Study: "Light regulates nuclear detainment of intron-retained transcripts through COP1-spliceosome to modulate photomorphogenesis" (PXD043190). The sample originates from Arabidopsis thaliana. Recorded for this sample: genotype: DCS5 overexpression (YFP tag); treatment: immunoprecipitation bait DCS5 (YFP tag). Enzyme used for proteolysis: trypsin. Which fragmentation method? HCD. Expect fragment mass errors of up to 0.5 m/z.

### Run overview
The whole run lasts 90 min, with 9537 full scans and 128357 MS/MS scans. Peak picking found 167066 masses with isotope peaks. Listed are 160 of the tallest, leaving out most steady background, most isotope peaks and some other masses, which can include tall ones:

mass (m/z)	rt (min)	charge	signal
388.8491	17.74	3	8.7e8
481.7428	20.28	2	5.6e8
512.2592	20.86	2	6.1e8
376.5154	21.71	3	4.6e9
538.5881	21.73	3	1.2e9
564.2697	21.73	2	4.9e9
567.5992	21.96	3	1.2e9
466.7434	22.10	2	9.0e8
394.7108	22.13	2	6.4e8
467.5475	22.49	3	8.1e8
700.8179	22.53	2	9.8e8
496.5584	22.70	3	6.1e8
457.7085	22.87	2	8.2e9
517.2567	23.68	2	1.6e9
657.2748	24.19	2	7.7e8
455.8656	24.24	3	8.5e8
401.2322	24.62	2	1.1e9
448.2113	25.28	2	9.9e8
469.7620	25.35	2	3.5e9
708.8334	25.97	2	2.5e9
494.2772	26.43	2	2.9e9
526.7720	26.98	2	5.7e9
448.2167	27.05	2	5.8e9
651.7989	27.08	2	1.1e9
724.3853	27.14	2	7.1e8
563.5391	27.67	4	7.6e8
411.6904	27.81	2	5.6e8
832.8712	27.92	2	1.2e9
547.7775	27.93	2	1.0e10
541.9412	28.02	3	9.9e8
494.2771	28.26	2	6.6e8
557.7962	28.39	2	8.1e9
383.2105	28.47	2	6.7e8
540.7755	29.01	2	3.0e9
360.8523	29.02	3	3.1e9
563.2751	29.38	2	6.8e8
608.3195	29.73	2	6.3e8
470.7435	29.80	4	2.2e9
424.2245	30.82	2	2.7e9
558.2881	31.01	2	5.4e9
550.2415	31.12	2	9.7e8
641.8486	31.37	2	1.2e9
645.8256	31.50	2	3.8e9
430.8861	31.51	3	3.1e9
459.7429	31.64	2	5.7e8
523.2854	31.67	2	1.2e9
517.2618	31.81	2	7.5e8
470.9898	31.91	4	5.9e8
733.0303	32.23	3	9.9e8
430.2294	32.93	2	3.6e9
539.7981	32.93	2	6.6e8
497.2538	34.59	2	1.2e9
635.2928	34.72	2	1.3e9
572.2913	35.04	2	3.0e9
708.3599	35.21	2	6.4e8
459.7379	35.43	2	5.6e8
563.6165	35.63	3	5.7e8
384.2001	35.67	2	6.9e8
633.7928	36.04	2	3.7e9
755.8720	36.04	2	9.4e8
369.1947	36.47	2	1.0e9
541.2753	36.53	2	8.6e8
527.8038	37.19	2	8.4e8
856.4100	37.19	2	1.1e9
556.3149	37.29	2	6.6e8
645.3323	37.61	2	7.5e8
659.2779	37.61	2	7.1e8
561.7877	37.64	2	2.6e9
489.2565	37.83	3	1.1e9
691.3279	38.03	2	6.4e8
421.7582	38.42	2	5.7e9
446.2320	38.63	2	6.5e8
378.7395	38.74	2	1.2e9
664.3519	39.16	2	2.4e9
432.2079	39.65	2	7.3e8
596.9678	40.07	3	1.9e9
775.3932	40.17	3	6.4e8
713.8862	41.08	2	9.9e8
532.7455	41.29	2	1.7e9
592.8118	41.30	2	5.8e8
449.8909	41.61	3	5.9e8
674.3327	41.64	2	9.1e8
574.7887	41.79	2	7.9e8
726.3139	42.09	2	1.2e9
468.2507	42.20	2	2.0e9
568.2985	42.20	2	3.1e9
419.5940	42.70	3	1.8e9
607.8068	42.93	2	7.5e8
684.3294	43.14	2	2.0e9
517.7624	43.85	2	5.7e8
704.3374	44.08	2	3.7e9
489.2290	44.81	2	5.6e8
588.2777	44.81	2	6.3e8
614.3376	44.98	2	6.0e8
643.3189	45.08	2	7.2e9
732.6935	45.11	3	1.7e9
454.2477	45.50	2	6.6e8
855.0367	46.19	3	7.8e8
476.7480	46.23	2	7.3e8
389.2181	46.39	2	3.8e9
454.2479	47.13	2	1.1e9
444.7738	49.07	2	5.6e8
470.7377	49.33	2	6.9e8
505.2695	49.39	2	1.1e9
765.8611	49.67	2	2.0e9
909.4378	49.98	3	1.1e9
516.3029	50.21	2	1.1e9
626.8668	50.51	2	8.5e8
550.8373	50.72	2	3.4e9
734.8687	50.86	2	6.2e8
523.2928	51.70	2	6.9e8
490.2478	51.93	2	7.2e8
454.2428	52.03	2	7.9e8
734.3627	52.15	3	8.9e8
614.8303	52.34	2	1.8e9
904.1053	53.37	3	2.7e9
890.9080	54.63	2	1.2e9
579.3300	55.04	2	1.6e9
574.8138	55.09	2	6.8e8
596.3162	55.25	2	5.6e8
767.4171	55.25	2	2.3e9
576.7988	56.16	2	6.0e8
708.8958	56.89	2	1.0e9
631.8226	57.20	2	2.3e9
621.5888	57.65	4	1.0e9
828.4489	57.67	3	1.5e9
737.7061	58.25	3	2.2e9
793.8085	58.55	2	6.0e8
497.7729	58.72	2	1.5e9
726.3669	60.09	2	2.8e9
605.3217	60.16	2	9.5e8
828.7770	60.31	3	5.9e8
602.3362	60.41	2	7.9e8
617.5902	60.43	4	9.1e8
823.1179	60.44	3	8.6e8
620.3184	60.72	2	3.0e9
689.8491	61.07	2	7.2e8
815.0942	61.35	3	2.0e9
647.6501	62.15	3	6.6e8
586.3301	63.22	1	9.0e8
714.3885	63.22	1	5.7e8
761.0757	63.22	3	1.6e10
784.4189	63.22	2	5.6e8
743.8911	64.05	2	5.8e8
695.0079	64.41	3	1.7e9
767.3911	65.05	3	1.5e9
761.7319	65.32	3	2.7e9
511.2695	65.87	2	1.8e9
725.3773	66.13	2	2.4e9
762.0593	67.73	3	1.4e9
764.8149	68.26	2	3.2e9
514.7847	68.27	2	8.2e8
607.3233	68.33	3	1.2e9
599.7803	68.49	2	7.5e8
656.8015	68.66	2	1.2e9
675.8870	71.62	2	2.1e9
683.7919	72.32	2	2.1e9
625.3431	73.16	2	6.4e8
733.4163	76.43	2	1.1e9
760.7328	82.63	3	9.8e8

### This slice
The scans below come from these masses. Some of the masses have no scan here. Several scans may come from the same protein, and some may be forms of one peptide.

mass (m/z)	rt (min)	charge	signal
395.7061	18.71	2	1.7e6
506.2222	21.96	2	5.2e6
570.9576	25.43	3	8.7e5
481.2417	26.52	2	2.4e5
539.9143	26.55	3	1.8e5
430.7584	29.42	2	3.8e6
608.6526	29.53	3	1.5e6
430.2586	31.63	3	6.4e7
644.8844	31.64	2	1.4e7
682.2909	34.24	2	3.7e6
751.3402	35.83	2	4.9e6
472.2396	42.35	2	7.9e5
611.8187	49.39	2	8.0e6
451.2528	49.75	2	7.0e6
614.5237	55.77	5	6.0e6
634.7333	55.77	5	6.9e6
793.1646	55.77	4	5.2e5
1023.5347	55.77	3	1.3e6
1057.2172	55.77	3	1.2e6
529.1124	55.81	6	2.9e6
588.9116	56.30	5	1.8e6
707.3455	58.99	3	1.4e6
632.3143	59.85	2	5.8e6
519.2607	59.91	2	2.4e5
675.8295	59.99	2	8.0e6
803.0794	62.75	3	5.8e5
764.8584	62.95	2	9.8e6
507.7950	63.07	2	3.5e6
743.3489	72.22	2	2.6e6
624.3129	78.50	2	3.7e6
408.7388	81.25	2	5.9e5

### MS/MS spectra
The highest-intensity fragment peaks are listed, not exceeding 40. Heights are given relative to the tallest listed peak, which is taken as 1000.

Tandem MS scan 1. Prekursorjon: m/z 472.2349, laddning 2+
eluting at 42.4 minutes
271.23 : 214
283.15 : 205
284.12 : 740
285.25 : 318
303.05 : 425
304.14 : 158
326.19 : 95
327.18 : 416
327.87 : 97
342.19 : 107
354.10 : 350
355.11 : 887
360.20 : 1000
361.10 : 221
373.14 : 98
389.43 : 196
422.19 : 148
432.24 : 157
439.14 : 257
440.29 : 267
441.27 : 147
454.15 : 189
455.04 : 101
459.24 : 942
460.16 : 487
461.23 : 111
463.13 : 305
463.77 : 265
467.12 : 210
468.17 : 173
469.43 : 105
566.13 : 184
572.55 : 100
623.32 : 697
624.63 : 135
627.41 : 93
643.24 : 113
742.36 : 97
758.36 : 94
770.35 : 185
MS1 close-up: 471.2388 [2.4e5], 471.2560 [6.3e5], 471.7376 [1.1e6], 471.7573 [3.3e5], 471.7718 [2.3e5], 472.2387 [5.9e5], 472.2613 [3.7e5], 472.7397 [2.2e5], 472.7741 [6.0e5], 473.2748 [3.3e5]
Assigned peaks:
303.05 → y2 +FH
360.20 → y3 +G
459.24 → y4 +V
643.24 → y6 +AI
758.36 → y7 +D
342.19 → y3-H2O
283.15 → b3-H2O
284.12 → b3-NH3
354.10 → b4-H2O
623.32 → b7-H2O
770.35 → b8-H2O
463.13 → parent-H2O++
361.10 → y3 13C
Best match: QGDAIVGFH
Match confidence: very strong

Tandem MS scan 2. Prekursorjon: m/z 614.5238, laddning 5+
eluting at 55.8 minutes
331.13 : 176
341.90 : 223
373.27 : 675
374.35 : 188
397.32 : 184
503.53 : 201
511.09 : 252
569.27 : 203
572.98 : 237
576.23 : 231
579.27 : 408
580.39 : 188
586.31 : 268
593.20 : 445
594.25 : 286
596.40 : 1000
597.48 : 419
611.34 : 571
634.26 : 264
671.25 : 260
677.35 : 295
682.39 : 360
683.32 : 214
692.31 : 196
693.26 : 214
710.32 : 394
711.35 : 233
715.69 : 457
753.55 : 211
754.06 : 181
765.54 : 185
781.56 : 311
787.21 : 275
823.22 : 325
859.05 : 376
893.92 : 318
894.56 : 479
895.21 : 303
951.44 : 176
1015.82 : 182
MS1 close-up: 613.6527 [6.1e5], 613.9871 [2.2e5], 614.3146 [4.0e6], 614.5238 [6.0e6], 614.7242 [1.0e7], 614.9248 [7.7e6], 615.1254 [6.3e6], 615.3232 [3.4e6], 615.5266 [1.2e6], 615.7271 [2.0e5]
Assigned peaks:
373.27 → y3 +PEK
682.39 → y6 +PVI
341.90 → y6++
765.54 → y13++
823.22 → y14++ +D
572.98 → y15+++ +A
893.92 → y16++ +A
596.40 → y16+++
634.26 → y17+++ +I
715.69 → y19+++ +DE
753.55 → y20+++ +N
787.21 → y21+++ +T
710.32 → b6
593.20 → b5-H2O
692.31 → b6-H2O
693.26 → b6-NH3
374.35 → y3 13C
711.35 → b6 13C
Best match: QHDETVTNDEIAADLKEHVIKPVIPEK
Match confidence: very strong

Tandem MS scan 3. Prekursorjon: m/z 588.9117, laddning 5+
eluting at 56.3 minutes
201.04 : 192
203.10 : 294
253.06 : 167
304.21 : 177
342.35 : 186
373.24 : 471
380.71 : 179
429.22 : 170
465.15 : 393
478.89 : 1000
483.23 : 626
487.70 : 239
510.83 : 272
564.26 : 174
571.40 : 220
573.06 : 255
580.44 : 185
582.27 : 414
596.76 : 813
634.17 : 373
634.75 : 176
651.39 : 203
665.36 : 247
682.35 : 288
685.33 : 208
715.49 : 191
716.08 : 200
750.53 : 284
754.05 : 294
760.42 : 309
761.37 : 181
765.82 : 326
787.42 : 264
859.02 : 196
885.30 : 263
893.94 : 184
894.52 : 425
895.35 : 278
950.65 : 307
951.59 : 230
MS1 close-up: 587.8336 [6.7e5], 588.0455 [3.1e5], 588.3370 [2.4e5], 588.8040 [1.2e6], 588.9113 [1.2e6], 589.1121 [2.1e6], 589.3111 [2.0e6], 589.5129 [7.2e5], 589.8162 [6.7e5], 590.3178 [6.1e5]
Against scan 2, the neutral mass is about 128.06 Da lighter. The peaks in common include that scan's y3, y6, y13++, y15+++, y16+++, y17+++, y19+++ and y21+++. Shifted by that mass: that scan's b6 to 582.27 (b5 here).
Assigned peaks:
373.24 → y3 +PEK
682.35 → y6 +PVI
580.44 → y10++
765.82 → y13++ +LKE
510.83 → y13+++
573.06 → y15+++ +AD
894.52 → y16++ +A
596.76 → y16+++
950.65 → y17++ +I
634.17 → y17+++
715.49 → y19+++ +DE
787.42 → y21+++ +TN
253.06 → b2 +HD
483.23 → b4 +ET
582.27 → b5 +V
342.35 → b6++ +T
465.15 → b4-H2O
564.26 → b5-H2O
665.36 → b6-H2O or y6-NH3
754.05 → b14-H2O++ or b20+++
Best match: HDETVTNDEIAADLKEHVIKPVIPEK
Match confidence: strong

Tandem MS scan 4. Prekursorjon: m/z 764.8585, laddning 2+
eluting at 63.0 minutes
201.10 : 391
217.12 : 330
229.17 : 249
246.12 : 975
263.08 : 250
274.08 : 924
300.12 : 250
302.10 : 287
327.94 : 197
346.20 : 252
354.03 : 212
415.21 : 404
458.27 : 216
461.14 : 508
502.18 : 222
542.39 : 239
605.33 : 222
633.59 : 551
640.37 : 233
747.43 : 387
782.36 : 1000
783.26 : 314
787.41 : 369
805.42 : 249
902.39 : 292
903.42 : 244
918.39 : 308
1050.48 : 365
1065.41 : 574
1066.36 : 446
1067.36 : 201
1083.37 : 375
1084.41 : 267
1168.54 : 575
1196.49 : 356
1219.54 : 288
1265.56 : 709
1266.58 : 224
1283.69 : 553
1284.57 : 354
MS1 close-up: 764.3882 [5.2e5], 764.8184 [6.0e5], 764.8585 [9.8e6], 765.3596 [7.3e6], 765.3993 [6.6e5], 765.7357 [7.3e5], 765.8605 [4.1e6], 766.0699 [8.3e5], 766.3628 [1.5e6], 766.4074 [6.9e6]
Assigned peaks:
246.12 → y2 +IN
747.43 → y7
903.42 → y8 +R
1050.48 → y9 +F
217.12 → b2 +ES
782.36 → b6
1083.37 → b9 +PGM[Oxidation]
542.39 → b9++
1196.49 → b10 +I
1283.69 → b11 +S
229.17 → y2-NH3
346.20 → b3-H2O
461.14 → b4-H2O
918.39 → b8-H2O
1065.41 → b9-H2O
1265.56 → b11-H2O
783.26 → b6 13C
1066.36 → b9-H2O 13C
1084.41 → b9 13C
1284.57 → b11 13C
Best match: ESFDFRPGM[Oxidation]ISIN
Match confidence: very strong

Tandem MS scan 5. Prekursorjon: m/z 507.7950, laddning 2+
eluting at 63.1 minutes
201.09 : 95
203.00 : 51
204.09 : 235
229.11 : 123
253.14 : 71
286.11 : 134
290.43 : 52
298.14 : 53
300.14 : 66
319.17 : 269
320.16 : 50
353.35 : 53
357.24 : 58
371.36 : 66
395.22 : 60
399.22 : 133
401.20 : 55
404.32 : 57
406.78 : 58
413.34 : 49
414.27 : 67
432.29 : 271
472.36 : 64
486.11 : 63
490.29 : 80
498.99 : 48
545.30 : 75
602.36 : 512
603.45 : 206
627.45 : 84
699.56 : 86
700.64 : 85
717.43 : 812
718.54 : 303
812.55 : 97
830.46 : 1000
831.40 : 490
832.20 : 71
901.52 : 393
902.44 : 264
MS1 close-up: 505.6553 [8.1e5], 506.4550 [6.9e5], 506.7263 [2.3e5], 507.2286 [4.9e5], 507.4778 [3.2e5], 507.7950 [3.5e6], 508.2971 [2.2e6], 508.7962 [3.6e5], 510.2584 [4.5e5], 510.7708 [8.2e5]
Assigned peaks:
204.09 → y2 +GK
319.17 → y3 +D
432.29 → y4 +L
545.30 → y5 +L
602.36 → y6 +G
717.43 → y7 +D
830.46 → y8 +L
901.52 → y9 +A
298.14 → b3 +LAL
413.34 → b4 +D
414.27 → y4-H2O
812.55 → y8-H2O
395.22 → b4-H2O
498.99 → parent-H2O++
603.45 → y6 13C
718.54 → y7 13C
831.40 → y8 13C
902.44 → y9 13C
Best match: LALDGLLDGK
Match confidence: very strong

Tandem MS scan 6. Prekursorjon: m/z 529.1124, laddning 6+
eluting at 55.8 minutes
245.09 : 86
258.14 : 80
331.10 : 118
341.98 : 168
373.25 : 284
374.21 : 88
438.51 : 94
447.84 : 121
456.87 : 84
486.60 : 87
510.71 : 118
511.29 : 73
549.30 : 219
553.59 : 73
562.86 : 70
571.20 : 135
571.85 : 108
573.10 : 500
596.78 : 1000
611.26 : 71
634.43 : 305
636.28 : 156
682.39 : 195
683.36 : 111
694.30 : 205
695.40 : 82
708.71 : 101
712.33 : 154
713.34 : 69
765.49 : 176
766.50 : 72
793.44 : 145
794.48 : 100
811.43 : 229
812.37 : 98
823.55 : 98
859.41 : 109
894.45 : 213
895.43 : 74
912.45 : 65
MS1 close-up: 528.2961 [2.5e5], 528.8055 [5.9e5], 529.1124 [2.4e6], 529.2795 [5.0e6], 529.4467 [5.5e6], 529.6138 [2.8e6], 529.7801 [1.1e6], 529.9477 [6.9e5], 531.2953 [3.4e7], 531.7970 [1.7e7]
Against scan 2, the neutral mass is about 101.05 Da heavier. Shared peaks include scan 2's y3, y6, y6++, y13++, y15+++, y16+++ and y17+++. Shifted by that mass: that scan's b6 to 811.43 (b7 here).
Assigned peaks:
373.25 → y3 +PEK
682.39 → y6 +PVI
341.98 → y6++
765.49 → y13++
549.30 → y14+++ +D
573.10 → y15+++ +A
596.78 → y16+++ +A
634.43 → y17+++ +I
611.26 → b5
712.33 → b6 +T
811.43 → b7 +V
912.45 → b8 +T
456.87 → b8++
571.20 → b10++ +ND
258.14 → y2-H2O
694.30 → b6-H2O
793.44 → b7-H2O or y7-NH3
894.45 → b8-H2O or y16++
374.21 → y3 13C
683.36 → y6 13C
695.40 → b6-H2O 13C
713.34 → b6 13C
812.37 → b7 13C
Best match: TQHDETVTNDEIAADLKEHVIKPVIPEK
Match confidence: very strong

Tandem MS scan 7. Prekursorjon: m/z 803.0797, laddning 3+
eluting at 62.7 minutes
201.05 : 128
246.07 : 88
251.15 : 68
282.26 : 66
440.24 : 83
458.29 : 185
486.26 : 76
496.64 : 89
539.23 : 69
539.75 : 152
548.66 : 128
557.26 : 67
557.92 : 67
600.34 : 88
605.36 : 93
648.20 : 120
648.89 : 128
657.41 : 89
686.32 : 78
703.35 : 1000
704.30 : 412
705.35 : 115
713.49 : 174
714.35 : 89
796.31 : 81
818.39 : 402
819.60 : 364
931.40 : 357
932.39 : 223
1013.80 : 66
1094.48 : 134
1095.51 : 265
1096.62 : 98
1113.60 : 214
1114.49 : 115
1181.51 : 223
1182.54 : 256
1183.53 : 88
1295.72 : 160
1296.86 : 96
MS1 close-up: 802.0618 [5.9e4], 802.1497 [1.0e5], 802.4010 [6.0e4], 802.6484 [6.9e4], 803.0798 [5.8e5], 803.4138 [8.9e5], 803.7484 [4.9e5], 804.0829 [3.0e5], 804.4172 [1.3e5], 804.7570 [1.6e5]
Assigned peaks:
246.07 → y2 +VK
703.35 → y7
818.39 → y8 +D
931.40 → y9 +L
1094.48 → y10 +Y
1181.51 → y11 +S
201.05 → b2 +IS
600.34 → b6
713.49 → b7 +L
1113.60 → b11
557.26 → b11++
657.41 → b13++ +LS
251.15 → y5-H2O++
686.32 → y7-NH3
282.26 → b3-H2O
1295.72 → b13-H2O
648.20 → y12++ or b13-H2O++
704.30 → y7 13C
714.35 → b7 13C
932.39 → y9 13C
1114.49 → b11 13C
1296.86 → b13-H2O 13C
Best match: ISVGDKLPDSTLSYLDPSTGDVK
Match confidence: strong

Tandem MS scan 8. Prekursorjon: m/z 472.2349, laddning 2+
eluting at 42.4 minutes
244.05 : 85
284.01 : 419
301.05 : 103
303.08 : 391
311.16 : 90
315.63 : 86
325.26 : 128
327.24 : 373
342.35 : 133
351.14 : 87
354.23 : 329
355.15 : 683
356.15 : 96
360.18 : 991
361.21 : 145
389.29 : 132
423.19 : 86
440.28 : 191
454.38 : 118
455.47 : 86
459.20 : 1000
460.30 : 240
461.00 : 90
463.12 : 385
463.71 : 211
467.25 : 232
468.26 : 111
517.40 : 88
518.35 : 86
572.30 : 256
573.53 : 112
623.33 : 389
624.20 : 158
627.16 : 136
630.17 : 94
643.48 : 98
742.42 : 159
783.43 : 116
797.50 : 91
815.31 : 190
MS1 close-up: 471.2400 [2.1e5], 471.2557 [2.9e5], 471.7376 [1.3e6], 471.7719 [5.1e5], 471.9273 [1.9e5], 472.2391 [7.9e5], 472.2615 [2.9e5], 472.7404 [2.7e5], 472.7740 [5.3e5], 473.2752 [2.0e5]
The same precursor as scan 1 and at about the same time. Shared peaks include scan 1's y2, y3 and y4.
Assigned peaks:
303.08 → y2 +FH
360.18 → y3 +G
459.20 → y4 +V
572.30 → y5 +I
815.31 → y8 +GDA
301.05 → b3 +QGD
284.01 → b3-NH3
467.25 → b5-H2O
623.33 → b7-H2O
463.12 → parent-H2O++
361.21 → y3 13C
460.30 → y4 13C
624.20 → b7-H2O 13C
Best match: QGDAIVGFH
Match confidence: very strong

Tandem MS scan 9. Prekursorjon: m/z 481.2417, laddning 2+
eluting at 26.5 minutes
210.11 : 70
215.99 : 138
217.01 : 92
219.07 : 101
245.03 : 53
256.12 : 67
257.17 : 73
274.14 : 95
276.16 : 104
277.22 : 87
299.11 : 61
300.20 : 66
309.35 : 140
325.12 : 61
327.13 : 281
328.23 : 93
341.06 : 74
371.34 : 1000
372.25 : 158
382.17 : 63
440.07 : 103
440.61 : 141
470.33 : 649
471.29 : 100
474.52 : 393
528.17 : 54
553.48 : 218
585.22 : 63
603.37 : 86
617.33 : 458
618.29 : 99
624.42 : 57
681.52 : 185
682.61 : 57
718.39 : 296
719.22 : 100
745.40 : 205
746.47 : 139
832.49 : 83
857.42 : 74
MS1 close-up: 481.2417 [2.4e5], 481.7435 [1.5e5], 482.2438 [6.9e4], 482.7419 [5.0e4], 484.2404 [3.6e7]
Assigned peaks:
371.34 → y3 +PVR
470.33 → y4 +V
617.33 → y5 +M[Oxidation]
309.35 → y5++
745.40 → y7 +GA
832.49 → y8 +S
257.17 → y2-NH3
256.12 → b3-H2O
327.13 → b4-H2O
274.14 → b3 or y2
372.25 → y3 13C
471.29 → y4 13C
618.29 → y5 13C
Best match: ESGAM[Oxidation]VPVR
Match confidence: very strong

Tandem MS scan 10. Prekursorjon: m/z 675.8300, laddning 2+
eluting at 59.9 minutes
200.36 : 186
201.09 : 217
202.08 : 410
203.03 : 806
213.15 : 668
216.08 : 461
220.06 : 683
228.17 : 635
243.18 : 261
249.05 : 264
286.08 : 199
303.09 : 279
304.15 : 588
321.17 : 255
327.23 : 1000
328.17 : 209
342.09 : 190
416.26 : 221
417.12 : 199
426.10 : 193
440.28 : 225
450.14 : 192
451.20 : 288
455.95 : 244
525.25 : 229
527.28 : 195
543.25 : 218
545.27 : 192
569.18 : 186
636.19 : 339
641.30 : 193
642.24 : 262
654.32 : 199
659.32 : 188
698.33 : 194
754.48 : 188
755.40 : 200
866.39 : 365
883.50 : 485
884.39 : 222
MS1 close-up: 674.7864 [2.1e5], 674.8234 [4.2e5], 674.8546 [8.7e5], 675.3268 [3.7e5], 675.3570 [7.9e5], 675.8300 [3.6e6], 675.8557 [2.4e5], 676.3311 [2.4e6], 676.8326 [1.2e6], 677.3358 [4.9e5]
Assigned peaks:
220.06 → y2 +NS
321.17 → y3 +T
213.15 → b2 +VL
327.23 → b3 +N
440.28 → b4 +L
698.33 → b6 +EE
755.40 → b7 +G
883.50 → b9 +GA
202.08 → y2-H2O
203.03 → y2-NH3
303.09 → y3-H2O
304.15 → y3-NH3
451.20 → y4-NH3
866.39 → b9-NH3
884.39 → b9 13C
Best match: VLNLEEGGAFTNS
Match confidence: very strong

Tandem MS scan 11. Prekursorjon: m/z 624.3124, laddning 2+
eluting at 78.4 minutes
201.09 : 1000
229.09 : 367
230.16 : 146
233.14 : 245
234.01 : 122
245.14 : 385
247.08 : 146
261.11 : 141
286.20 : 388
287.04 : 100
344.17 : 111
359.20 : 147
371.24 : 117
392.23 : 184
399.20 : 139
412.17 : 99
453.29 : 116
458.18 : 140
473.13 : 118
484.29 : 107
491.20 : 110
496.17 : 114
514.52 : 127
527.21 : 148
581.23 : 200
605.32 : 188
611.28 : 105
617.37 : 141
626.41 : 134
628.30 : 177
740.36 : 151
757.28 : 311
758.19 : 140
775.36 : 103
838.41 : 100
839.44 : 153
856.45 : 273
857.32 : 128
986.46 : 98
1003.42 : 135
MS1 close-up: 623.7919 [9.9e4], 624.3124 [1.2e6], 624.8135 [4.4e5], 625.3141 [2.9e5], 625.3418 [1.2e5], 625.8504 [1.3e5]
Assigned peaks:
245.14 → y2 +LL
392.23 → y3 +M[Oxidation]
491.20 → y4 +V
229.09 → b2 +DL
286.20 → b3 +G
399.20 → b4 +I
628.30 → b6 +ND
757.28 → b7 +E
856.45 → b8 +V
1003.42 → b9 +M[Oxidation]
496.17 → b5-NH3
611.28 → b6-NH3
740.36 → b7-NH3
838.41 → b8-H2O
839.44 → b8-NH3
986.46 → b9-NH3
201.09 → a2
371.24 → a4
758.19 → b7 13C
857.32 → b8 13C
Best match: DLGINDEVM[Oxidation]LL
Match confidence: very strong

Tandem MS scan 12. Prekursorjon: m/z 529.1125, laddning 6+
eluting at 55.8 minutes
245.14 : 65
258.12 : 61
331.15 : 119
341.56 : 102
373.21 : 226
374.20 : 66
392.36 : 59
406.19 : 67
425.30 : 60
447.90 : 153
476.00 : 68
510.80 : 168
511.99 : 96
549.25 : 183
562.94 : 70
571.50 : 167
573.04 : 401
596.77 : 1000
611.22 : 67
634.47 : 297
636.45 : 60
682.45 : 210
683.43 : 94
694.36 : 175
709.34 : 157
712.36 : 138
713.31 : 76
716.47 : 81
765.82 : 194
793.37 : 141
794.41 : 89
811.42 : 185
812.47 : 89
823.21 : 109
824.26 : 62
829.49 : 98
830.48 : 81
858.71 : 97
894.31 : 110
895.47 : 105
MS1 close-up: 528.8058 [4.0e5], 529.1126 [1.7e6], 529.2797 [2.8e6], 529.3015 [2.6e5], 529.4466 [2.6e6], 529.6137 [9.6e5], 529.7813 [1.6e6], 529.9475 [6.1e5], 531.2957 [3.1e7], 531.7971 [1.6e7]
Same precursor as scan 6 and at about the same time. The peaks in common include that scan's b7, b10++, y3, y6, y14+++, y15+++, y16+++ and y17+++.
Assigned peaks:
373.21 → y3 +PEK
682.45 → y6 +PVI
823.21 → y14++
549.25 → y14+++
858.71 → y15++ +A
573.04 → y15+++
596.77 → y16+++ +A
634.47 → y17+++ +I
611.22 → b5
712.36 → b6 +T
811.42 → b7 +V
571.50 → b10++ +TND
258.12 → y2-H2O
694.36 → b6-H2O
793.37 → b7-H2O
894.31 → y16++ or b8-H2O
374.20 → y3 13C
683.43 → y6 13C
713.31 → b6 13C
812.47 → b7 13C
Best match: TQHDETVTNDEIAADLKEHVIKPVIPEK
Match confidence: very strong

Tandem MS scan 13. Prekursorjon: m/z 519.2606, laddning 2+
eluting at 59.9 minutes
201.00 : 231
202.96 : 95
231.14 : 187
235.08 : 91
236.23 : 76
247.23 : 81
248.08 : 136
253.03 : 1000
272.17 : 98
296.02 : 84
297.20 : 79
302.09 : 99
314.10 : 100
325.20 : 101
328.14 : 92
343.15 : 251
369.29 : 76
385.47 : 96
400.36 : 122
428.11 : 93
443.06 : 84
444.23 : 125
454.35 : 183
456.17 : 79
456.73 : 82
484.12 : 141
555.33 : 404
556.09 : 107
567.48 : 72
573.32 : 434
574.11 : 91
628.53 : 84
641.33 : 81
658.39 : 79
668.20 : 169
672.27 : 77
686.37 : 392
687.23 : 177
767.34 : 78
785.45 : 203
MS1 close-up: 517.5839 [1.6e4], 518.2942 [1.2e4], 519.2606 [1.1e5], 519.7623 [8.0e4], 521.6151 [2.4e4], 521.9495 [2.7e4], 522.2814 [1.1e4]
Assigned peaks:
253.03 → y2 +FS
231.14 → b2 +TE
302.09 → b3 +A
444.23 → b5 +AA
573.32 → b6 +E
686.37 → b7 +I
785.45 → b8 +V
555.33 → b6-H2O
767.34 → b8-H2O
658.39 → a7
687.23 → b7 13C
Best match: TEAAAEIVFS
Match confidence: very strong

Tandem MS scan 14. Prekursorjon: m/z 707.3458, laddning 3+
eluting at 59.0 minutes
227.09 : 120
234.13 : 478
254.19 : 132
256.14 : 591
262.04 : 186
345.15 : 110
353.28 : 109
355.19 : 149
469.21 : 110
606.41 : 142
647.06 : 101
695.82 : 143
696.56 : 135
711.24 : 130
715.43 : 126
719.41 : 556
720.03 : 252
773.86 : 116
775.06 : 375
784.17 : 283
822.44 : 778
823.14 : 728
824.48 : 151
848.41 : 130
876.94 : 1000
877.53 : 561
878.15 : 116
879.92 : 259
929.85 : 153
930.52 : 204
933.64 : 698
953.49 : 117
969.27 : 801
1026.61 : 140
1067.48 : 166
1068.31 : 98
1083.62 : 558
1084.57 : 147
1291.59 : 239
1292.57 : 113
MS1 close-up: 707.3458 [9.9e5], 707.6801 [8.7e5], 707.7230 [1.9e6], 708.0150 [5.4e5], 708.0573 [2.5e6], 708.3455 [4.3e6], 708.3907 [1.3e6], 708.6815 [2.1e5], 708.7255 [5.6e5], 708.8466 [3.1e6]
Assigned peaks:
469.21 → y3 +MYR
711.24 → y5 +LE
824.48 → y6 +I
953.49 → y7 +E
1067.48 → y8 +N
1291.59 → y10 +SH
695.82 → y11++ +V
773.86 → y13++ +GV
822.44 → y14++ +P
879.92 → y15++ +N
929.85 → y16++ +T
262.04 → b2 +NF
345.15 → b3-H2O
234.13 → a2
1068.31 → y8 13C
1292.57 → y10 13C
Best match: NFTNPGVVSHNEILEMYR
Match confidence: very strong

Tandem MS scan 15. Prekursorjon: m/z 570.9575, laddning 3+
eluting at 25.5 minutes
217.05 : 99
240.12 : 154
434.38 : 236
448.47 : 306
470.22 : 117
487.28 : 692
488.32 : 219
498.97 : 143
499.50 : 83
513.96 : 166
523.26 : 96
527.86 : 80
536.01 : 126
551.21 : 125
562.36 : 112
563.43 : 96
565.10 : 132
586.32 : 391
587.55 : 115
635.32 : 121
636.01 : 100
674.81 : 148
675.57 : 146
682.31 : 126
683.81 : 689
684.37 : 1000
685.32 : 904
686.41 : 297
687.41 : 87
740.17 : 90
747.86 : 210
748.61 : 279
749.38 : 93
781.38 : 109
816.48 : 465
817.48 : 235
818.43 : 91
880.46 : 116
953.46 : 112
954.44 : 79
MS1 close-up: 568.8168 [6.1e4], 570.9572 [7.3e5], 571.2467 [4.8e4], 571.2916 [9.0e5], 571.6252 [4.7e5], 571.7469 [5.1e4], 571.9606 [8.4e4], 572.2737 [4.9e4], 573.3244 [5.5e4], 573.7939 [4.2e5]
Assigned peaks:
487.28 → y4
586.32 → y5 +V
816.48 → y7 +MV
953.46 → y8 +H
527.86 → y9++ +T
635.32 → y11++ +SQ
683.81 → y12++ +P
747.86 → y13++ +K
217.05 → b2 +SE
448.47 → b8++
513.96 → b9++ +M
470.22 → y4-NH3 or b13+++
565.10 → parent-H2O+++
488.32 → y4 13C
817.48 → y7 13C
954.44 → y8 13C
Best match: SEKPSQTHMVVPSQR
Match confidence: very strong

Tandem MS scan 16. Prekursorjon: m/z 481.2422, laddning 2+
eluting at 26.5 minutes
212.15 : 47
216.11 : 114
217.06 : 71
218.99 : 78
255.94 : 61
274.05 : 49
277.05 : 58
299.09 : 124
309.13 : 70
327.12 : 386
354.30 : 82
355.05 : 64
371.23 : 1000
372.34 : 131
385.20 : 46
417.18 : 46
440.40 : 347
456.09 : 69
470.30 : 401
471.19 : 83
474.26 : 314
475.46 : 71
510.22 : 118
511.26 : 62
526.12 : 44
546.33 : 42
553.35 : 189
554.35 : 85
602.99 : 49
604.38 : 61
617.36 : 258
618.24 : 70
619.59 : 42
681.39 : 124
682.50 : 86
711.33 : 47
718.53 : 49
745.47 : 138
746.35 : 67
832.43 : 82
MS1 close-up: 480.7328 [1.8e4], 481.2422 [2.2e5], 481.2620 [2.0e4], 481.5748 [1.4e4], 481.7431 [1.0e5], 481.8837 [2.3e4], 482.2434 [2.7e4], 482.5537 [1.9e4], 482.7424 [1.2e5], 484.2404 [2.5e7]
The same precursor as scan 9 and at about the same time. Shared peaks include that scan's y3, y4, y5, y5++, y7 and y8.
Assigned peaks:
371.23 → y3 +PVR
470.30 → y4 +V
617.36 → y5 +M[Oxidation]
309.13 → y5++
745.47 → y7 +GA
832.43 → y8 +S
217.06 → b2 +ES
274.05 → b3 +G
354.30 → y3-NH3
327.12 → b4-H2O
372.34 → y3 13C
471.19 → y4 13C
618.24 → y5 13C
746.35 → y7 13C
Best match: ESGAM[Oxidation]VPVR
Match confidence: very strong

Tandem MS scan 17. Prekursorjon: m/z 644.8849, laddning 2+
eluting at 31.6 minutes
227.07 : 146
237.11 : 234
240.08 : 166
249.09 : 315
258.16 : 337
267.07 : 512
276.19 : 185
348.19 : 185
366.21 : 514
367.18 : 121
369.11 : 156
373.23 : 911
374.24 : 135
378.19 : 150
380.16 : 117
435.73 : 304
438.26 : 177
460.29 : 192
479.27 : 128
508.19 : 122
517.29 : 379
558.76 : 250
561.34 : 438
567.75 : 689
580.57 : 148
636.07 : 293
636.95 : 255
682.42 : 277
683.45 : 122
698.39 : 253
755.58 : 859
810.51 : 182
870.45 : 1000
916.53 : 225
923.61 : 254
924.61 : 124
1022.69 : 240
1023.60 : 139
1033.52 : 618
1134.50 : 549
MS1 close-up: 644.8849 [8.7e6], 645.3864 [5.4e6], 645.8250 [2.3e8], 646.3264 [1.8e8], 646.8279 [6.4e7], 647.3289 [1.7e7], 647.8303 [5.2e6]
Relative to scan 3, the neutral mass is about 1651.77 Da lighter. Recurring here: scan 3's y3, y6 and y10++.
Assigned peaks:
276.19 → y2 +EK
373.23 → y3 +P
682.42 → y6 +PVI
810.51 → y7 +K
923.61 → y8 +I
1022.69 → y9 +V
580.57 → y10++ +H
267.07 → b2 +EH
366.21 → b3 +V
479.27 → b4 +I
916.53 → b8
258.16 → y2-H2O
249.09 → b2-H2O
348.19 → b3-H2O
636.07 → parent-H2O++
367.18 → b3 13C
374.24 → y3 13C
683.45 → y6 13C
924.61 → y8 13C
1023.60 → y9 13C
Best match: EHVIKPVIPEK
Match confidence: very strong

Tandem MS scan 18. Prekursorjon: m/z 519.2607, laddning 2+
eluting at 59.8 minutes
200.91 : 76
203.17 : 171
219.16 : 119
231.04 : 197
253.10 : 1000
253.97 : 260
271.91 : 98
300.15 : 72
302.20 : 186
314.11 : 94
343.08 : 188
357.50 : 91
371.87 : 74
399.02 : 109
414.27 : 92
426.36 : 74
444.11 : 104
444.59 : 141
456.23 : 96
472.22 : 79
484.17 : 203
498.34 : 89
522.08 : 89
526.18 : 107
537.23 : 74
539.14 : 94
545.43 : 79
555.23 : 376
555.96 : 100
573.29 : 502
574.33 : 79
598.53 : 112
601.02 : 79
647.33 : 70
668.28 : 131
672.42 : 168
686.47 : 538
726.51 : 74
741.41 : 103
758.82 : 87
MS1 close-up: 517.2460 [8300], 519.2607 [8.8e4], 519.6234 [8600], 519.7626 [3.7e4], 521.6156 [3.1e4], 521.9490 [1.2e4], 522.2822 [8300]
Same precursor as scan 13 and at about the same time. The peaks in common include scan 13's b2, b3, b5, b6, b7 and y2.
Assigned peaks:
253.10 → y2 +FS
231.04 → b2 +TE
302.20 → b3 +A
444.11 → b5 +AA
573.29 → b6 +E
686.47 → b7 +I
647.33 → y6-H2O
426.36 → b5-H2O
555.23 → b6-H2O
668.28 → b7-H2O
203.17 → a2
545.43 → a6
574.33 → b6 13C
Best match: TEAAAEIVFS
Match confidence: very strong

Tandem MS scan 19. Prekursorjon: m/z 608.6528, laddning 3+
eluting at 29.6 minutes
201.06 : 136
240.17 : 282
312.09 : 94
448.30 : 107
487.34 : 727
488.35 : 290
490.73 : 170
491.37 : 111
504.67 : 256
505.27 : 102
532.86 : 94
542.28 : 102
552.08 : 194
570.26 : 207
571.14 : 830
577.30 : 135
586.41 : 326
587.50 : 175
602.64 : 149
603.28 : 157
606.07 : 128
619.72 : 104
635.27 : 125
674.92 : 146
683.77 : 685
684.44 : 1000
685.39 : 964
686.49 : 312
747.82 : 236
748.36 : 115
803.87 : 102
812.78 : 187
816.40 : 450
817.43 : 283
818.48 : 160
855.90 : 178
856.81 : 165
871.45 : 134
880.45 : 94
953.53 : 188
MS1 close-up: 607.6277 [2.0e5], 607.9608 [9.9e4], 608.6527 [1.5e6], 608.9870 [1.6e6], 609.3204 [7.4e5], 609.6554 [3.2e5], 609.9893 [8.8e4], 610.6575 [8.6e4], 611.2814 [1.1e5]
Relative to scan 15, the neutral mass is about 113.09 Da heavier. Shared peaks include that scan's y4, y5, y7, y8, y11++, y12++ and y13++. Moved by the same mass, divided by the ion's charge: that scan's b8++ to 504.67 (b9++ here), b9++ to 570.26 (b10++ here).
Assigned peaks:
487.34 → y4
586.41 → y5 +V
685.39 → y6 +V
816.40 → y7 +M
953.53 → y8 +H
635.27 → y11++ +SQT
683.77 → y12++ +P
747.82 → y13++ +K
812.78 → y14++ +E
542.28 → y14+++
855.90 → y15++ +S
571.14 → y15+++
201.06 → b2 +LS
871.45 → b8
504.67 → b9++ +H
570.26 → b10++ +M
619.72 → b11++ +V
674.92 → y12-H2O++
312.09 → b3-H2O
602.64 → parent-H2O+++
488.35 → y4 13C
686.49 → y6 13C
817.43 → y7 13C
Best match: LSEKPSQTHMVVPSQR
Match confidence: very strong

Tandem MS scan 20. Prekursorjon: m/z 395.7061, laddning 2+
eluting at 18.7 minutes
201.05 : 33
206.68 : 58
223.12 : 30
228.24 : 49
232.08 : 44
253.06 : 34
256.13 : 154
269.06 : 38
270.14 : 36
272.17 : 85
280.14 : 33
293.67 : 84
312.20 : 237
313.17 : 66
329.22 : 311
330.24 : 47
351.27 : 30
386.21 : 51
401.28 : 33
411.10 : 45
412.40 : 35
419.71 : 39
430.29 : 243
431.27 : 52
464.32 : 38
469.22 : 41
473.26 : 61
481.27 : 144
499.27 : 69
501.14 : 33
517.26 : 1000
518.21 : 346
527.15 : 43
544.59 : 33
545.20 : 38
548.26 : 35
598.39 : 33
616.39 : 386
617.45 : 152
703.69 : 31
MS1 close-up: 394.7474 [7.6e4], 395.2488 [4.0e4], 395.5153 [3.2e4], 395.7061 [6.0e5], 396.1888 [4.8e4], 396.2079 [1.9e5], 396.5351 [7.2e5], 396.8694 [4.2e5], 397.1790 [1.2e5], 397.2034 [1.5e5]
Assigned peaks:
232.08 → y2 +GR
329.22 → y3 +P
430.29 → y4 +T
517.26 → y5 +S
616.39 → y6 +V
312.20 → y3-NH3
499.27 → y5-H2O
256.13 → b3-H2O
431.27 → y4 13C
518.21 → y5 13C
617.45 → y6 13C
Best match: SSVSTPGR
Match confidence: very strong

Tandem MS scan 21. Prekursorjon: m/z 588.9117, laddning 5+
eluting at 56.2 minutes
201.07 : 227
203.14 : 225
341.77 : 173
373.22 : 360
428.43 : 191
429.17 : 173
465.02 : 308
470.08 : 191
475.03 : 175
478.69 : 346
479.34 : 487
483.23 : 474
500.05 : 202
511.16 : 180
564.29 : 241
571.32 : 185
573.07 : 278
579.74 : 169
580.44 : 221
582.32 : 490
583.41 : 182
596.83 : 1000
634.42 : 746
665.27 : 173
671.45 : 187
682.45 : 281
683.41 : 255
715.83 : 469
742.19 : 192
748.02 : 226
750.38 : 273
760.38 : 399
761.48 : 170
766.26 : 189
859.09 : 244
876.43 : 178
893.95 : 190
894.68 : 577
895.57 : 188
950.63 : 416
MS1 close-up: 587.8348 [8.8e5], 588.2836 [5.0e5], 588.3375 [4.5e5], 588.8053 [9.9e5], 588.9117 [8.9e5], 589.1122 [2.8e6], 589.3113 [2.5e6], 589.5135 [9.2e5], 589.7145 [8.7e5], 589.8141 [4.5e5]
Same precursor as scan 3 and at about the same time. The peaks in common include that scan's b5, y3, y6, y10++, y16+++, y17++, y17+++ and y19+++.
Assigned peaks:
373.22 → y3 +PEK
682.45 → y6 +PVI
341.77 → y6++
580.44 → y10++
893.95 → y16++
596.83 → y16+++
950.63 → y17++ +I
634.42 → y17+++
715.83 → y19+++ +DE
483.23 → b4
582.32 → b5 +V
564.29 → b5-H2O
583.41 → b5 13C
Best match: HDETVTNDEIAADLKEHVIKPVIPEK
Match confidence: strong

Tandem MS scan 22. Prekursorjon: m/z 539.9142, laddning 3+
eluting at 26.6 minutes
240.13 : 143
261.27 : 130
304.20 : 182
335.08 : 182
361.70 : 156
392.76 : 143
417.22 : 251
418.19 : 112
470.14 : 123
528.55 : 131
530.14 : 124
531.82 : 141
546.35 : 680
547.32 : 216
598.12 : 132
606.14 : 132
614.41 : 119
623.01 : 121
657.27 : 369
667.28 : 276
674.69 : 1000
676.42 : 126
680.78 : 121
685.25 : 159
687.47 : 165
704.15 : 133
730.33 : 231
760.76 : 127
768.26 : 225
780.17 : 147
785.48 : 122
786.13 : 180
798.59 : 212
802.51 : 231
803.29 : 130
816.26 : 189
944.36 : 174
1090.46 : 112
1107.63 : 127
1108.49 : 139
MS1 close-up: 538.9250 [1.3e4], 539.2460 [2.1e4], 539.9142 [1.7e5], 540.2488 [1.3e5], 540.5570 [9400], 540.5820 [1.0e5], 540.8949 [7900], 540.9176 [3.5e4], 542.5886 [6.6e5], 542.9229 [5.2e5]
Assigned peaks:
304.20 → y2 +ER
417.22 → y3 +L
546.35 → y4 +E
674.69 → y5 +Q
802.51 → y6 +Q
1107.63 → y9 +SSM
623.01 → y10++ +H
730.33 → y12++ +SQ
598.12 → b6
685.25 → b7 +S
816.26 → b8 +M
944.36 → b9 +Q
785.48 → y6-NH3
667.28 → b7-H2O
547.32 → y4 13C
Best match: ASSQHSSMQQELER
Match confidence: very strong

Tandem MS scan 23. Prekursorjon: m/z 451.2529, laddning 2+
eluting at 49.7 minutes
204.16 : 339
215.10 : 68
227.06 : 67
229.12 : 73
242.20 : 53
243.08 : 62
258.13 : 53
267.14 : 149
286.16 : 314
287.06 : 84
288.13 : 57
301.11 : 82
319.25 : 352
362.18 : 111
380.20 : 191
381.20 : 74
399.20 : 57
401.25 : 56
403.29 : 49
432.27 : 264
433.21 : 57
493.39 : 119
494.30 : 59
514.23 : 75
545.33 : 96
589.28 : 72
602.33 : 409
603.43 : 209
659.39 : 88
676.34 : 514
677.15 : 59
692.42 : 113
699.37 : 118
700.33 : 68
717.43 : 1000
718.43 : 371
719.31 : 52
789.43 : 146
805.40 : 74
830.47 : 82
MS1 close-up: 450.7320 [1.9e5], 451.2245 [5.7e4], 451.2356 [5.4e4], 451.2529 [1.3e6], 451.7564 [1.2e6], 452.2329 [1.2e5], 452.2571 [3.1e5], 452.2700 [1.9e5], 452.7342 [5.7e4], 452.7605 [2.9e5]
Compared with scan 5, this peptide measures about 113.08 Da lighter. Shared peaks include scan 5's y2, y3, y4, y5, y6, y7 and y8.
Assigned peaks:
204.16 → y2 +GK
319.25 → y3 +D
432.27 → y4 +L
545.33 → y5 +L
602.33 → y6 +G
717.43 → y7 +D
830.47 → y8 +L
301.11 → y3-H2O
699.37 → y7-H2O
433.21 → y4 13C
603.43 → y6 13C
718.43 → y7 13C
Best match: ALDGLLDGK
Match confidence: very strong

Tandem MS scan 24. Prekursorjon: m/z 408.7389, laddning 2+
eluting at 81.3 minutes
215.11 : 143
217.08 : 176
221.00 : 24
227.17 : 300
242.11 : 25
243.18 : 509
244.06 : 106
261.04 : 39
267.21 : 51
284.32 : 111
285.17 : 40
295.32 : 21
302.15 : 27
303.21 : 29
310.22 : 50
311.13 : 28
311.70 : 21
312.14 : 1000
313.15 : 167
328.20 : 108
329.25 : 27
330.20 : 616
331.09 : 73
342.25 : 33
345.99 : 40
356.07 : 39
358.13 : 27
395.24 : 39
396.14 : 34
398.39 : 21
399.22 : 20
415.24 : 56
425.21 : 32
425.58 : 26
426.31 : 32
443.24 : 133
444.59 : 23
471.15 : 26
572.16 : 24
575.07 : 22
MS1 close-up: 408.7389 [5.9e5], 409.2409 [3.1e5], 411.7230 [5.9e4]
Assigned peaks: none made
Best match: no reliable match

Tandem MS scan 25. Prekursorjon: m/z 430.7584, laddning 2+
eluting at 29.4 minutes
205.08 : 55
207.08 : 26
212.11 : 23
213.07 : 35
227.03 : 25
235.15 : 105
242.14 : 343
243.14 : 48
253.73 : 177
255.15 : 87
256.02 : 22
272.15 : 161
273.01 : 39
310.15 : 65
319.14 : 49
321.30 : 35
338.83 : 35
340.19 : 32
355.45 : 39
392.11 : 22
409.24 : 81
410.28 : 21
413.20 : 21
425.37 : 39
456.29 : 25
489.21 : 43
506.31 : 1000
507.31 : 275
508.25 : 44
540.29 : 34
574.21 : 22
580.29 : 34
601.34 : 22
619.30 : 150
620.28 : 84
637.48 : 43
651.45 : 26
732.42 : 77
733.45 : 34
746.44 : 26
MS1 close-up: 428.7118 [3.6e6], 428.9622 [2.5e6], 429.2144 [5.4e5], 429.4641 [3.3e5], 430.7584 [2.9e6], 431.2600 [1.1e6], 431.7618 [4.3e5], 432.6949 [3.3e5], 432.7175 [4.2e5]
Assigned peaks:
272.15 → y2 +PR
409.24 → y3 +H
506.31 → y4 +P
253.73 → y4++
619.30 → y5 +L
310.15 → y5++
732.42 → y6 +L
242.14 → b3 +GAL
255.15 → y2-NH3
489.21 → y4-NH3
601.34 → y5-H2O
410.28 → y3 13C
507.31 → y4 13C
733.45 → y6 13C
Best match: GALLPHPR
Match confidence: very strong

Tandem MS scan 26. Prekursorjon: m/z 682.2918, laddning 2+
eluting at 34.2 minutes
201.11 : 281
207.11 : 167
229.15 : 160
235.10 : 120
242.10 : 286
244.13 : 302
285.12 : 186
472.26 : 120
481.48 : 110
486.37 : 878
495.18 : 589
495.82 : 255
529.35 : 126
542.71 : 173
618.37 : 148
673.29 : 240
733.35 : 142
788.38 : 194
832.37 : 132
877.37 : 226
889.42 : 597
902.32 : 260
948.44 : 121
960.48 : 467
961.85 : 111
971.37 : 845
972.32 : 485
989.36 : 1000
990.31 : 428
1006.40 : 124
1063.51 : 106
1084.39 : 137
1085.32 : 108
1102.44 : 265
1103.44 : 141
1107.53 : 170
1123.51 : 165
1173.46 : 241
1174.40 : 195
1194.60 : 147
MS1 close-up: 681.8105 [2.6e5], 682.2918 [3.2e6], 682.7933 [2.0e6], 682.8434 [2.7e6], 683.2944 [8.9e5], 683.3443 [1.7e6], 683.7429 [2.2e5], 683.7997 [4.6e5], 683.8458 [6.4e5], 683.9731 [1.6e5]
Assigned peaks:
285.12 → b2 +HF
788.38 → b7
902.32 → b8 +N
989.36 → b9 +S
495.18 → b9++
1102.44 → b10 +L
1173.46 → b11 +A
244.13 → y3-H2O
971.37 → b9-H2O
1084.39 → b10-H2O
972.32 → b9-H2O 13C
990.31 → b9 13C
1085.32 → b10-H2O 13C
1103.44 → b10 13C
1174.40 → b11 13C
Best match: HFDGSEDNSLAAT
Match confidence: very strong

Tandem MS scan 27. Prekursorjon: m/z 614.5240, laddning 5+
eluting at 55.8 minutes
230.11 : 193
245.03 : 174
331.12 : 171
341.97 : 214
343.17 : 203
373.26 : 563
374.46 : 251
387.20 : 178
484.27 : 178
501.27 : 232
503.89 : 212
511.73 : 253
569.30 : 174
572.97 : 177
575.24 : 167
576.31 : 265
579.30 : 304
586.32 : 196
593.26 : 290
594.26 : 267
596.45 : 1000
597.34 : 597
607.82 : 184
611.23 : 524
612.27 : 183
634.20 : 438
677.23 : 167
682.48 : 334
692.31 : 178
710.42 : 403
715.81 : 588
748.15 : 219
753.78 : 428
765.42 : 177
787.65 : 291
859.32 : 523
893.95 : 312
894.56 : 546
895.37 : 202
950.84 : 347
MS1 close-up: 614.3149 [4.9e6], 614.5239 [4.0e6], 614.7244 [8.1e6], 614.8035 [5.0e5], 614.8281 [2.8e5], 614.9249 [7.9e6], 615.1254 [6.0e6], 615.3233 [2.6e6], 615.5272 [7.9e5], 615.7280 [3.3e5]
The same precursor as scan 2 and at about the same time. Recurring here: scan 2's y6, y6++, y13++, y15+++, y16++, y16+++, y17+++ and y19+++.
Assigned peaks:
373.26 → y3 +PEK
682.48 → y6 +PVI
341.97 → y6++
765.42 → y13++
572.97 → y15+++ +AD
893.95 → y16++ +A
596.45 → y16+++
950.84 → y17++ +I
634.20 → y17+++
715.81 → y19+++ +DE
710.42 → b6
593.26 → b5-H2O
692.31 → b6-H2O
753.78 → y20+++ or b20+++
Best match: QHDETVTNDEIAADLKEHVIKPVIPEK
Match confidence: very strong

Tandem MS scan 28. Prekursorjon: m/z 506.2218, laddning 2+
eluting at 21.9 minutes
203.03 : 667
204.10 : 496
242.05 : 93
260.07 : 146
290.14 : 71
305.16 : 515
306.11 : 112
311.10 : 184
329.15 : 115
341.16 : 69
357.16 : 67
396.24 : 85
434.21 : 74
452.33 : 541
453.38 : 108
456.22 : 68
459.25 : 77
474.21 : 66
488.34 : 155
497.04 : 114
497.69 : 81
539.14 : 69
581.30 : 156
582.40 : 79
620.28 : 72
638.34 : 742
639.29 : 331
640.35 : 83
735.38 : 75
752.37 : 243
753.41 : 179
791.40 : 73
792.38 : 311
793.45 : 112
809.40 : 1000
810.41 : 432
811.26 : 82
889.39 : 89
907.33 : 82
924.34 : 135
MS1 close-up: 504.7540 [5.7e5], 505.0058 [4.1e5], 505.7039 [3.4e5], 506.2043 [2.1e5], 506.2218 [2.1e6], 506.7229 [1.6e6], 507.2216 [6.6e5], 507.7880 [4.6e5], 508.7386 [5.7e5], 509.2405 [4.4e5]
Assigned peaks:
305.16 → y3 +TGK
452.33 → y4 +F
581.30 → y5 +E
638.34 → y6 +G
752.37 → y7 +N
809.40 → y8 +G
924.34 → y9 +D
203.03 → b2 +SD
260.07 → b3 +G
434.21 → y4-H2O
620.28 → y6-H2O
735.38 → y7-NH3
791.40 → y8-H2O
792.38 → y8-NH3
396.24 → y8-H2O++
907.33 → y9-NH3
242.05 → b3-H2O
357.16 → b4-NH3
497.04 → parent-H2O++
453.38 → y4 13C
582.40 → y5 13C
639.29 → y6 13C
793.45 → y8-NH3 13C
810.41 → y8 13C
Best match: SDGNGEFTGK
Match confidence: very strong

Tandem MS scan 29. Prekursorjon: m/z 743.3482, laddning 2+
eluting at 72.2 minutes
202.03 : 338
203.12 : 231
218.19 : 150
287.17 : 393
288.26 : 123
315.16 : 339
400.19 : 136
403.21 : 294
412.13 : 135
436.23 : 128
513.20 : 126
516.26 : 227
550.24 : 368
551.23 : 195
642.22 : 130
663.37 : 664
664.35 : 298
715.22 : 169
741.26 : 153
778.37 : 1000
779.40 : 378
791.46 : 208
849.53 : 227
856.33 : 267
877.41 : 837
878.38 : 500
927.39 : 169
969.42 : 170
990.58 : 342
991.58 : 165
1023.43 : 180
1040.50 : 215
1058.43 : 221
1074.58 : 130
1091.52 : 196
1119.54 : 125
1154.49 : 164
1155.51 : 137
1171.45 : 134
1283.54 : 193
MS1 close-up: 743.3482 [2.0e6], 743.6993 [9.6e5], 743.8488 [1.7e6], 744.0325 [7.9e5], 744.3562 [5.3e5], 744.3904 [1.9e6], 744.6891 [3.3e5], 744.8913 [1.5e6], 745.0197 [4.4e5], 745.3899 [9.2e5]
Assigned peaks:
203.12 → y2 +AL
715.22 → y6
1058.43 → y9 +DVE
1171.45 → y10 +L
202.03 → b3 +SGG
315.16 → b4 +L
1023.43 → b10
1154.49 → b11 +M
1283.54 → b12 +E
1040.50 → y9-H2O
287.17 → a4
400.19 → a5
642.22 → b7 or b12++
1155.51 → b11 13C
Best match: SGGLLDVEHDMEAL
Match confidence: very strong

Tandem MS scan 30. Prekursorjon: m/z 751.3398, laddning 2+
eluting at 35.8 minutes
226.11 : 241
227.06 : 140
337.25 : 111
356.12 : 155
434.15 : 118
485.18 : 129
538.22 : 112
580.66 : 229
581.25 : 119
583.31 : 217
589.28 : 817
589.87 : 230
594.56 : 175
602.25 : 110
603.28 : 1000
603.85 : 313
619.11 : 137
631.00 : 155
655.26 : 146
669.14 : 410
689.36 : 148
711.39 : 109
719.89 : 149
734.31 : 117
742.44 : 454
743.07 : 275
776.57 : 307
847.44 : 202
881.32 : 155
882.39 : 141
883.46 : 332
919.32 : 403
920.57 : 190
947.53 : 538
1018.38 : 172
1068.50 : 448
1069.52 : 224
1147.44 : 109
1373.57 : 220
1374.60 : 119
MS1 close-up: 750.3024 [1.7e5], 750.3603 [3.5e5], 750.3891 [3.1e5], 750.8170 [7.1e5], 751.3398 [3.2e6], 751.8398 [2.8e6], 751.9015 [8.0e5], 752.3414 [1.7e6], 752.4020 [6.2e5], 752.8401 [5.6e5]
Assigned peaks:
434.15 → y3 +HMF
734.31 → y6 +DQG
919.32 → y9 +GAG
1018.38 → y10 +V
1147.44 → y11 +E
1373.57 → y13 +PE
226.11 → b2 +KP
583.31 → b5 +EEV
711.39 → b7 +GA
883.46 → b9 +GD
1068.50 → b11 +QG
603.28 → b12++ +H
669.14 → b13++ +M
602.25 → y5-NH3
337.25 → b3-H2O
742.44 → parent-H2O++
1069.52 → b11 13C
1374.60 → y13 13C
Best match: KPEEVGAGDQGHMF
Match confidence: very strong

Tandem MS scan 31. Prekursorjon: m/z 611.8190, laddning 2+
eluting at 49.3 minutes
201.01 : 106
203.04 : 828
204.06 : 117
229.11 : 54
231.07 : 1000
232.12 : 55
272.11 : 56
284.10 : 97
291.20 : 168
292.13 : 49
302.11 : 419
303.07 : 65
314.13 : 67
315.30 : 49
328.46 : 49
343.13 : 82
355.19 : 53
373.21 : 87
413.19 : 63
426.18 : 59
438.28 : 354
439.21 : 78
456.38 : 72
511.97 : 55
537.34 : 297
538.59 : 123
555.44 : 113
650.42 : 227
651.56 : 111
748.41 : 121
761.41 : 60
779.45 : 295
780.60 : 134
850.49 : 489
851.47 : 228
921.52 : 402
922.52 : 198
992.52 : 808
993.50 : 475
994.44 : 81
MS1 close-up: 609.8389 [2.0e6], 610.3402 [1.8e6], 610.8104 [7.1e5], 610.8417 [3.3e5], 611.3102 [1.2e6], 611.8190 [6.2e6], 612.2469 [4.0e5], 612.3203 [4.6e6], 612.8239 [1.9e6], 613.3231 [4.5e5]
Against scan 18, the neutral mass is about 185.12 Da heavier. Recurring here: that scan's b2 and b3. Moved by the same mass: scan 18's y2 to 438.28 (y4 here).
Assigned peaks:
291.20 → y3 +SGK
438.28 → y4 +F
537.34 → y5 +V
650.42 → y6 +I
779.45 → y7 +E
850.49 → y8 +A
921.52 → y9 +A
992.52 → y10 +A
231.07 → b2 +TE
302.11 → b3 +A
373.21 → b4 +A
761.41 → y7-H2O
284.10 → b3-H2O
355.19 → b4-H2O
426.18 → b5-H2O
203.04 → a2
439.21 → y4 13C
651.56 → y6 13C
780.60 → y7 13C
851.47 → y8 13C
922.52 → y9 13C
993.50 → y10 13C
Best match: TEAAAEIVFSGK
Match confidence: very strong

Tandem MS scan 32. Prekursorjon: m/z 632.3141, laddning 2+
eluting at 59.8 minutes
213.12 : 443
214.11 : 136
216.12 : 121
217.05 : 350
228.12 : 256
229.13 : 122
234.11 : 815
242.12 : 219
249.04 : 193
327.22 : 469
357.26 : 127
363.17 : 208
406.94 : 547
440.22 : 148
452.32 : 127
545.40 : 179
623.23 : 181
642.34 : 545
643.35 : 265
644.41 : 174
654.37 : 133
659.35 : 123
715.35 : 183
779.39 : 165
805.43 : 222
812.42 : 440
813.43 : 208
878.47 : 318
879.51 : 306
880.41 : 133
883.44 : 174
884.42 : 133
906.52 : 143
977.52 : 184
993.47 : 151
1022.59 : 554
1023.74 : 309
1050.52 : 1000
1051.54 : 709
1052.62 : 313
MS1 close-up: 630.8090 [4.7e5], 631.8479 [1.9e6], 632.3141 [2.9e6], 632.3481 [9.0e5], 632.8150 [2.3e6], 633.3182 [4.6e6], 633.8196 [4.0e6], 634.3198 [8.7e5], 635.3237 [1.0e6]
Relative to scan 10, the neutral mass is about 87.03 Da lighter. The peaks in common include that scan's b2, b3, b4 and b9. Shifted by that mass: that scan's y3 to 234.11 (y2 here).
Assigned peaks:
234.11 → y2 +TN
452.32 → y4 +AF
213.12 → b2 +VL
327.22 → b3 +N
440.22 → b4 +L
812.42 → b8
883.44 → b9 +A
216.12 → y2-H2O
217.05 → y2-NH3
363.17 → y3-H2O
623.23 → parent-H2O++
813.43 → b8 13C
Best match: VLNLEEGGAFTN
Match confidence: very strong

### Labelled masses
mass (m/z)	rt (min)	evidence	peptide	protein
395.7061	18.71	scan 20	SSVSTPGR	hypothetical protein (A0A654EN28)
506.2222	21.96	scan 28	SDGNGEFTGK	PRXIIE
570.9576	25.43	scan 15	SEKPSQTHMVVPSQR	RHM1
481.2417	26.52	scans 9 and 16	ESGAM[Oxidation]VPVR	METK4
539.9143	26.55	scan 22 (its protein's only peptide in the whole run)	ASSQHSSMQQELER	GRIP (rests on one peptide)
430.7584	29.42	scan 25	GALLPHPR	RHM1 (or a close relative)
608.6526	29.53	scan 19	LSEKPSQTHMVVPSQR	RHM1
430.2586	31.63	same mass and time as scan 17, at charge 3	EHVIKPVIPEK	METK4 (or a close relative)
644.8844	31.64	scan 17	EHVIKPVIPEK	METK4 (or a close relative)
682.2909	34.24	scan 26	HFDGSEDNSLAAT	RHM1
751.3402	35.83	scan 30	KPEEVGAGDQGHMF	METK4
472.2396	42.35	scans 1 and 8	QGDAIVGFH	JAL11
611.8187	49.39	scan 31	TEAAAEIVFSGK	hypothetical protein (A0A654EN28)
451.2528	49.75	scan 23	ALDGLLDGK	DXS
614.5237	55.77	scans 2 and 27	QHDETVTNDEIAADLKEHVIKPVIPEK	METK4
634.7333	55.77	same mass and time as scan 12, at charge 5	TQHDETVTNDEIAADLKEHVIKPVIPEK	METK4
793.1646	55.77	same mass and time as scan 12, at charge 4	TQHDETVTNDEIAADLKEHVIKPVIPEK	METK4
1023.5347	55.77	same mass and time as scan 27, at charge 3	QHDETVTNDEIAADLKEHVIKPVIPEK	METK4
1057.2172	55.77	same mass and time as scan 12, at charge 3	TQHDETVTNDEIAADLKEHVIKPVIPEK	METK4
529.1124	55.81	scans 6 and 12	TQHDETVTNDEIAADLKEHVIKPVIPEK	METK4
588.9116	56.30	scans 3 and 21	HDETVTNDEIAADLKEHVIKPVIPEK	METK4
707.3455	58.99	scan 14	NFTNPGVVSHNEILEMYR	RHM1 (or a close relative)
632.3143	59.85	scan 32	VLNLEEGGAFTN	PRXIIE
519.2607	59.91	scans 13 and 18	TEAAAEIVFS	hypothetical protein (A0A654EN28)
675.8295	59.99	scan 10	VLNLEEGGAFTNS	PRXIIE
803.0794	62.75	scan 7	ISVGDKLPDSTLSYLDPSTGDVK	PRXIIE
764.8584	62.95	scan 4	ESFDFRPGM[Oxidation]ISIN	METK4
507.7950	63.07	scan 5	LALDGLLDGK	DXS
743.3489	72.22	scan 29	SGGLLDVEHDMEAL	TS1
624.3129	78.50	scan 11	DLGINDEVM[Oxidation]LL	PRXIIE
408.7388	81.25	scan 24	unknown	-

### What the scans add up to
- Scans 2, 3, 4, 6, 9, 12, 16, 17, 21, 27 and 30: 7 peptides of S-adenosylmethionine synthase 4 (METK4, Q9LUT2). These scans cover residues 114-127, 179-187, 195-222 and 339-351 of its 393 residues. 1 of the peptides could also come from a close relative.
- Scans 5 and 23: 2 peptides of 1-deoxy-D-xylulose-5-phosphate synthase, chloroplastic (DXS, Q38854). These scans cover residues 660-669 of its 717 residues.
- Scans 7, 10, 11, 28 and 32: 5 peptides of Peroxiredoxin-2E, chloroplastic (PRXIIE, Q949U7). These scans cover residues 73-95, 161-181 and 213-225 of its 234 residues.
- Scans 13, 18, 20 and 31: 3 peptides of hypothetical protein (AN1_LOCUS6189, A0A654EN28). These scans cover residues 72-79 and 200-211 of its 287 residues.
- Scans 14, 15, 19, 25 and 26: 5 peptides of Trifunctional UDP-glucose 4,6-dehydratase/UDP-4-keto-6-deoxy-D-glucose 3,5-epimerase/UDP-4-keto-L-rhamnose-reductase RHM1 (RHM1, Q9SYM5). These scans cover residues 331-338, 347-375 and 592-609 of its 669 residues. 2 of the peptides could also come from a close relative.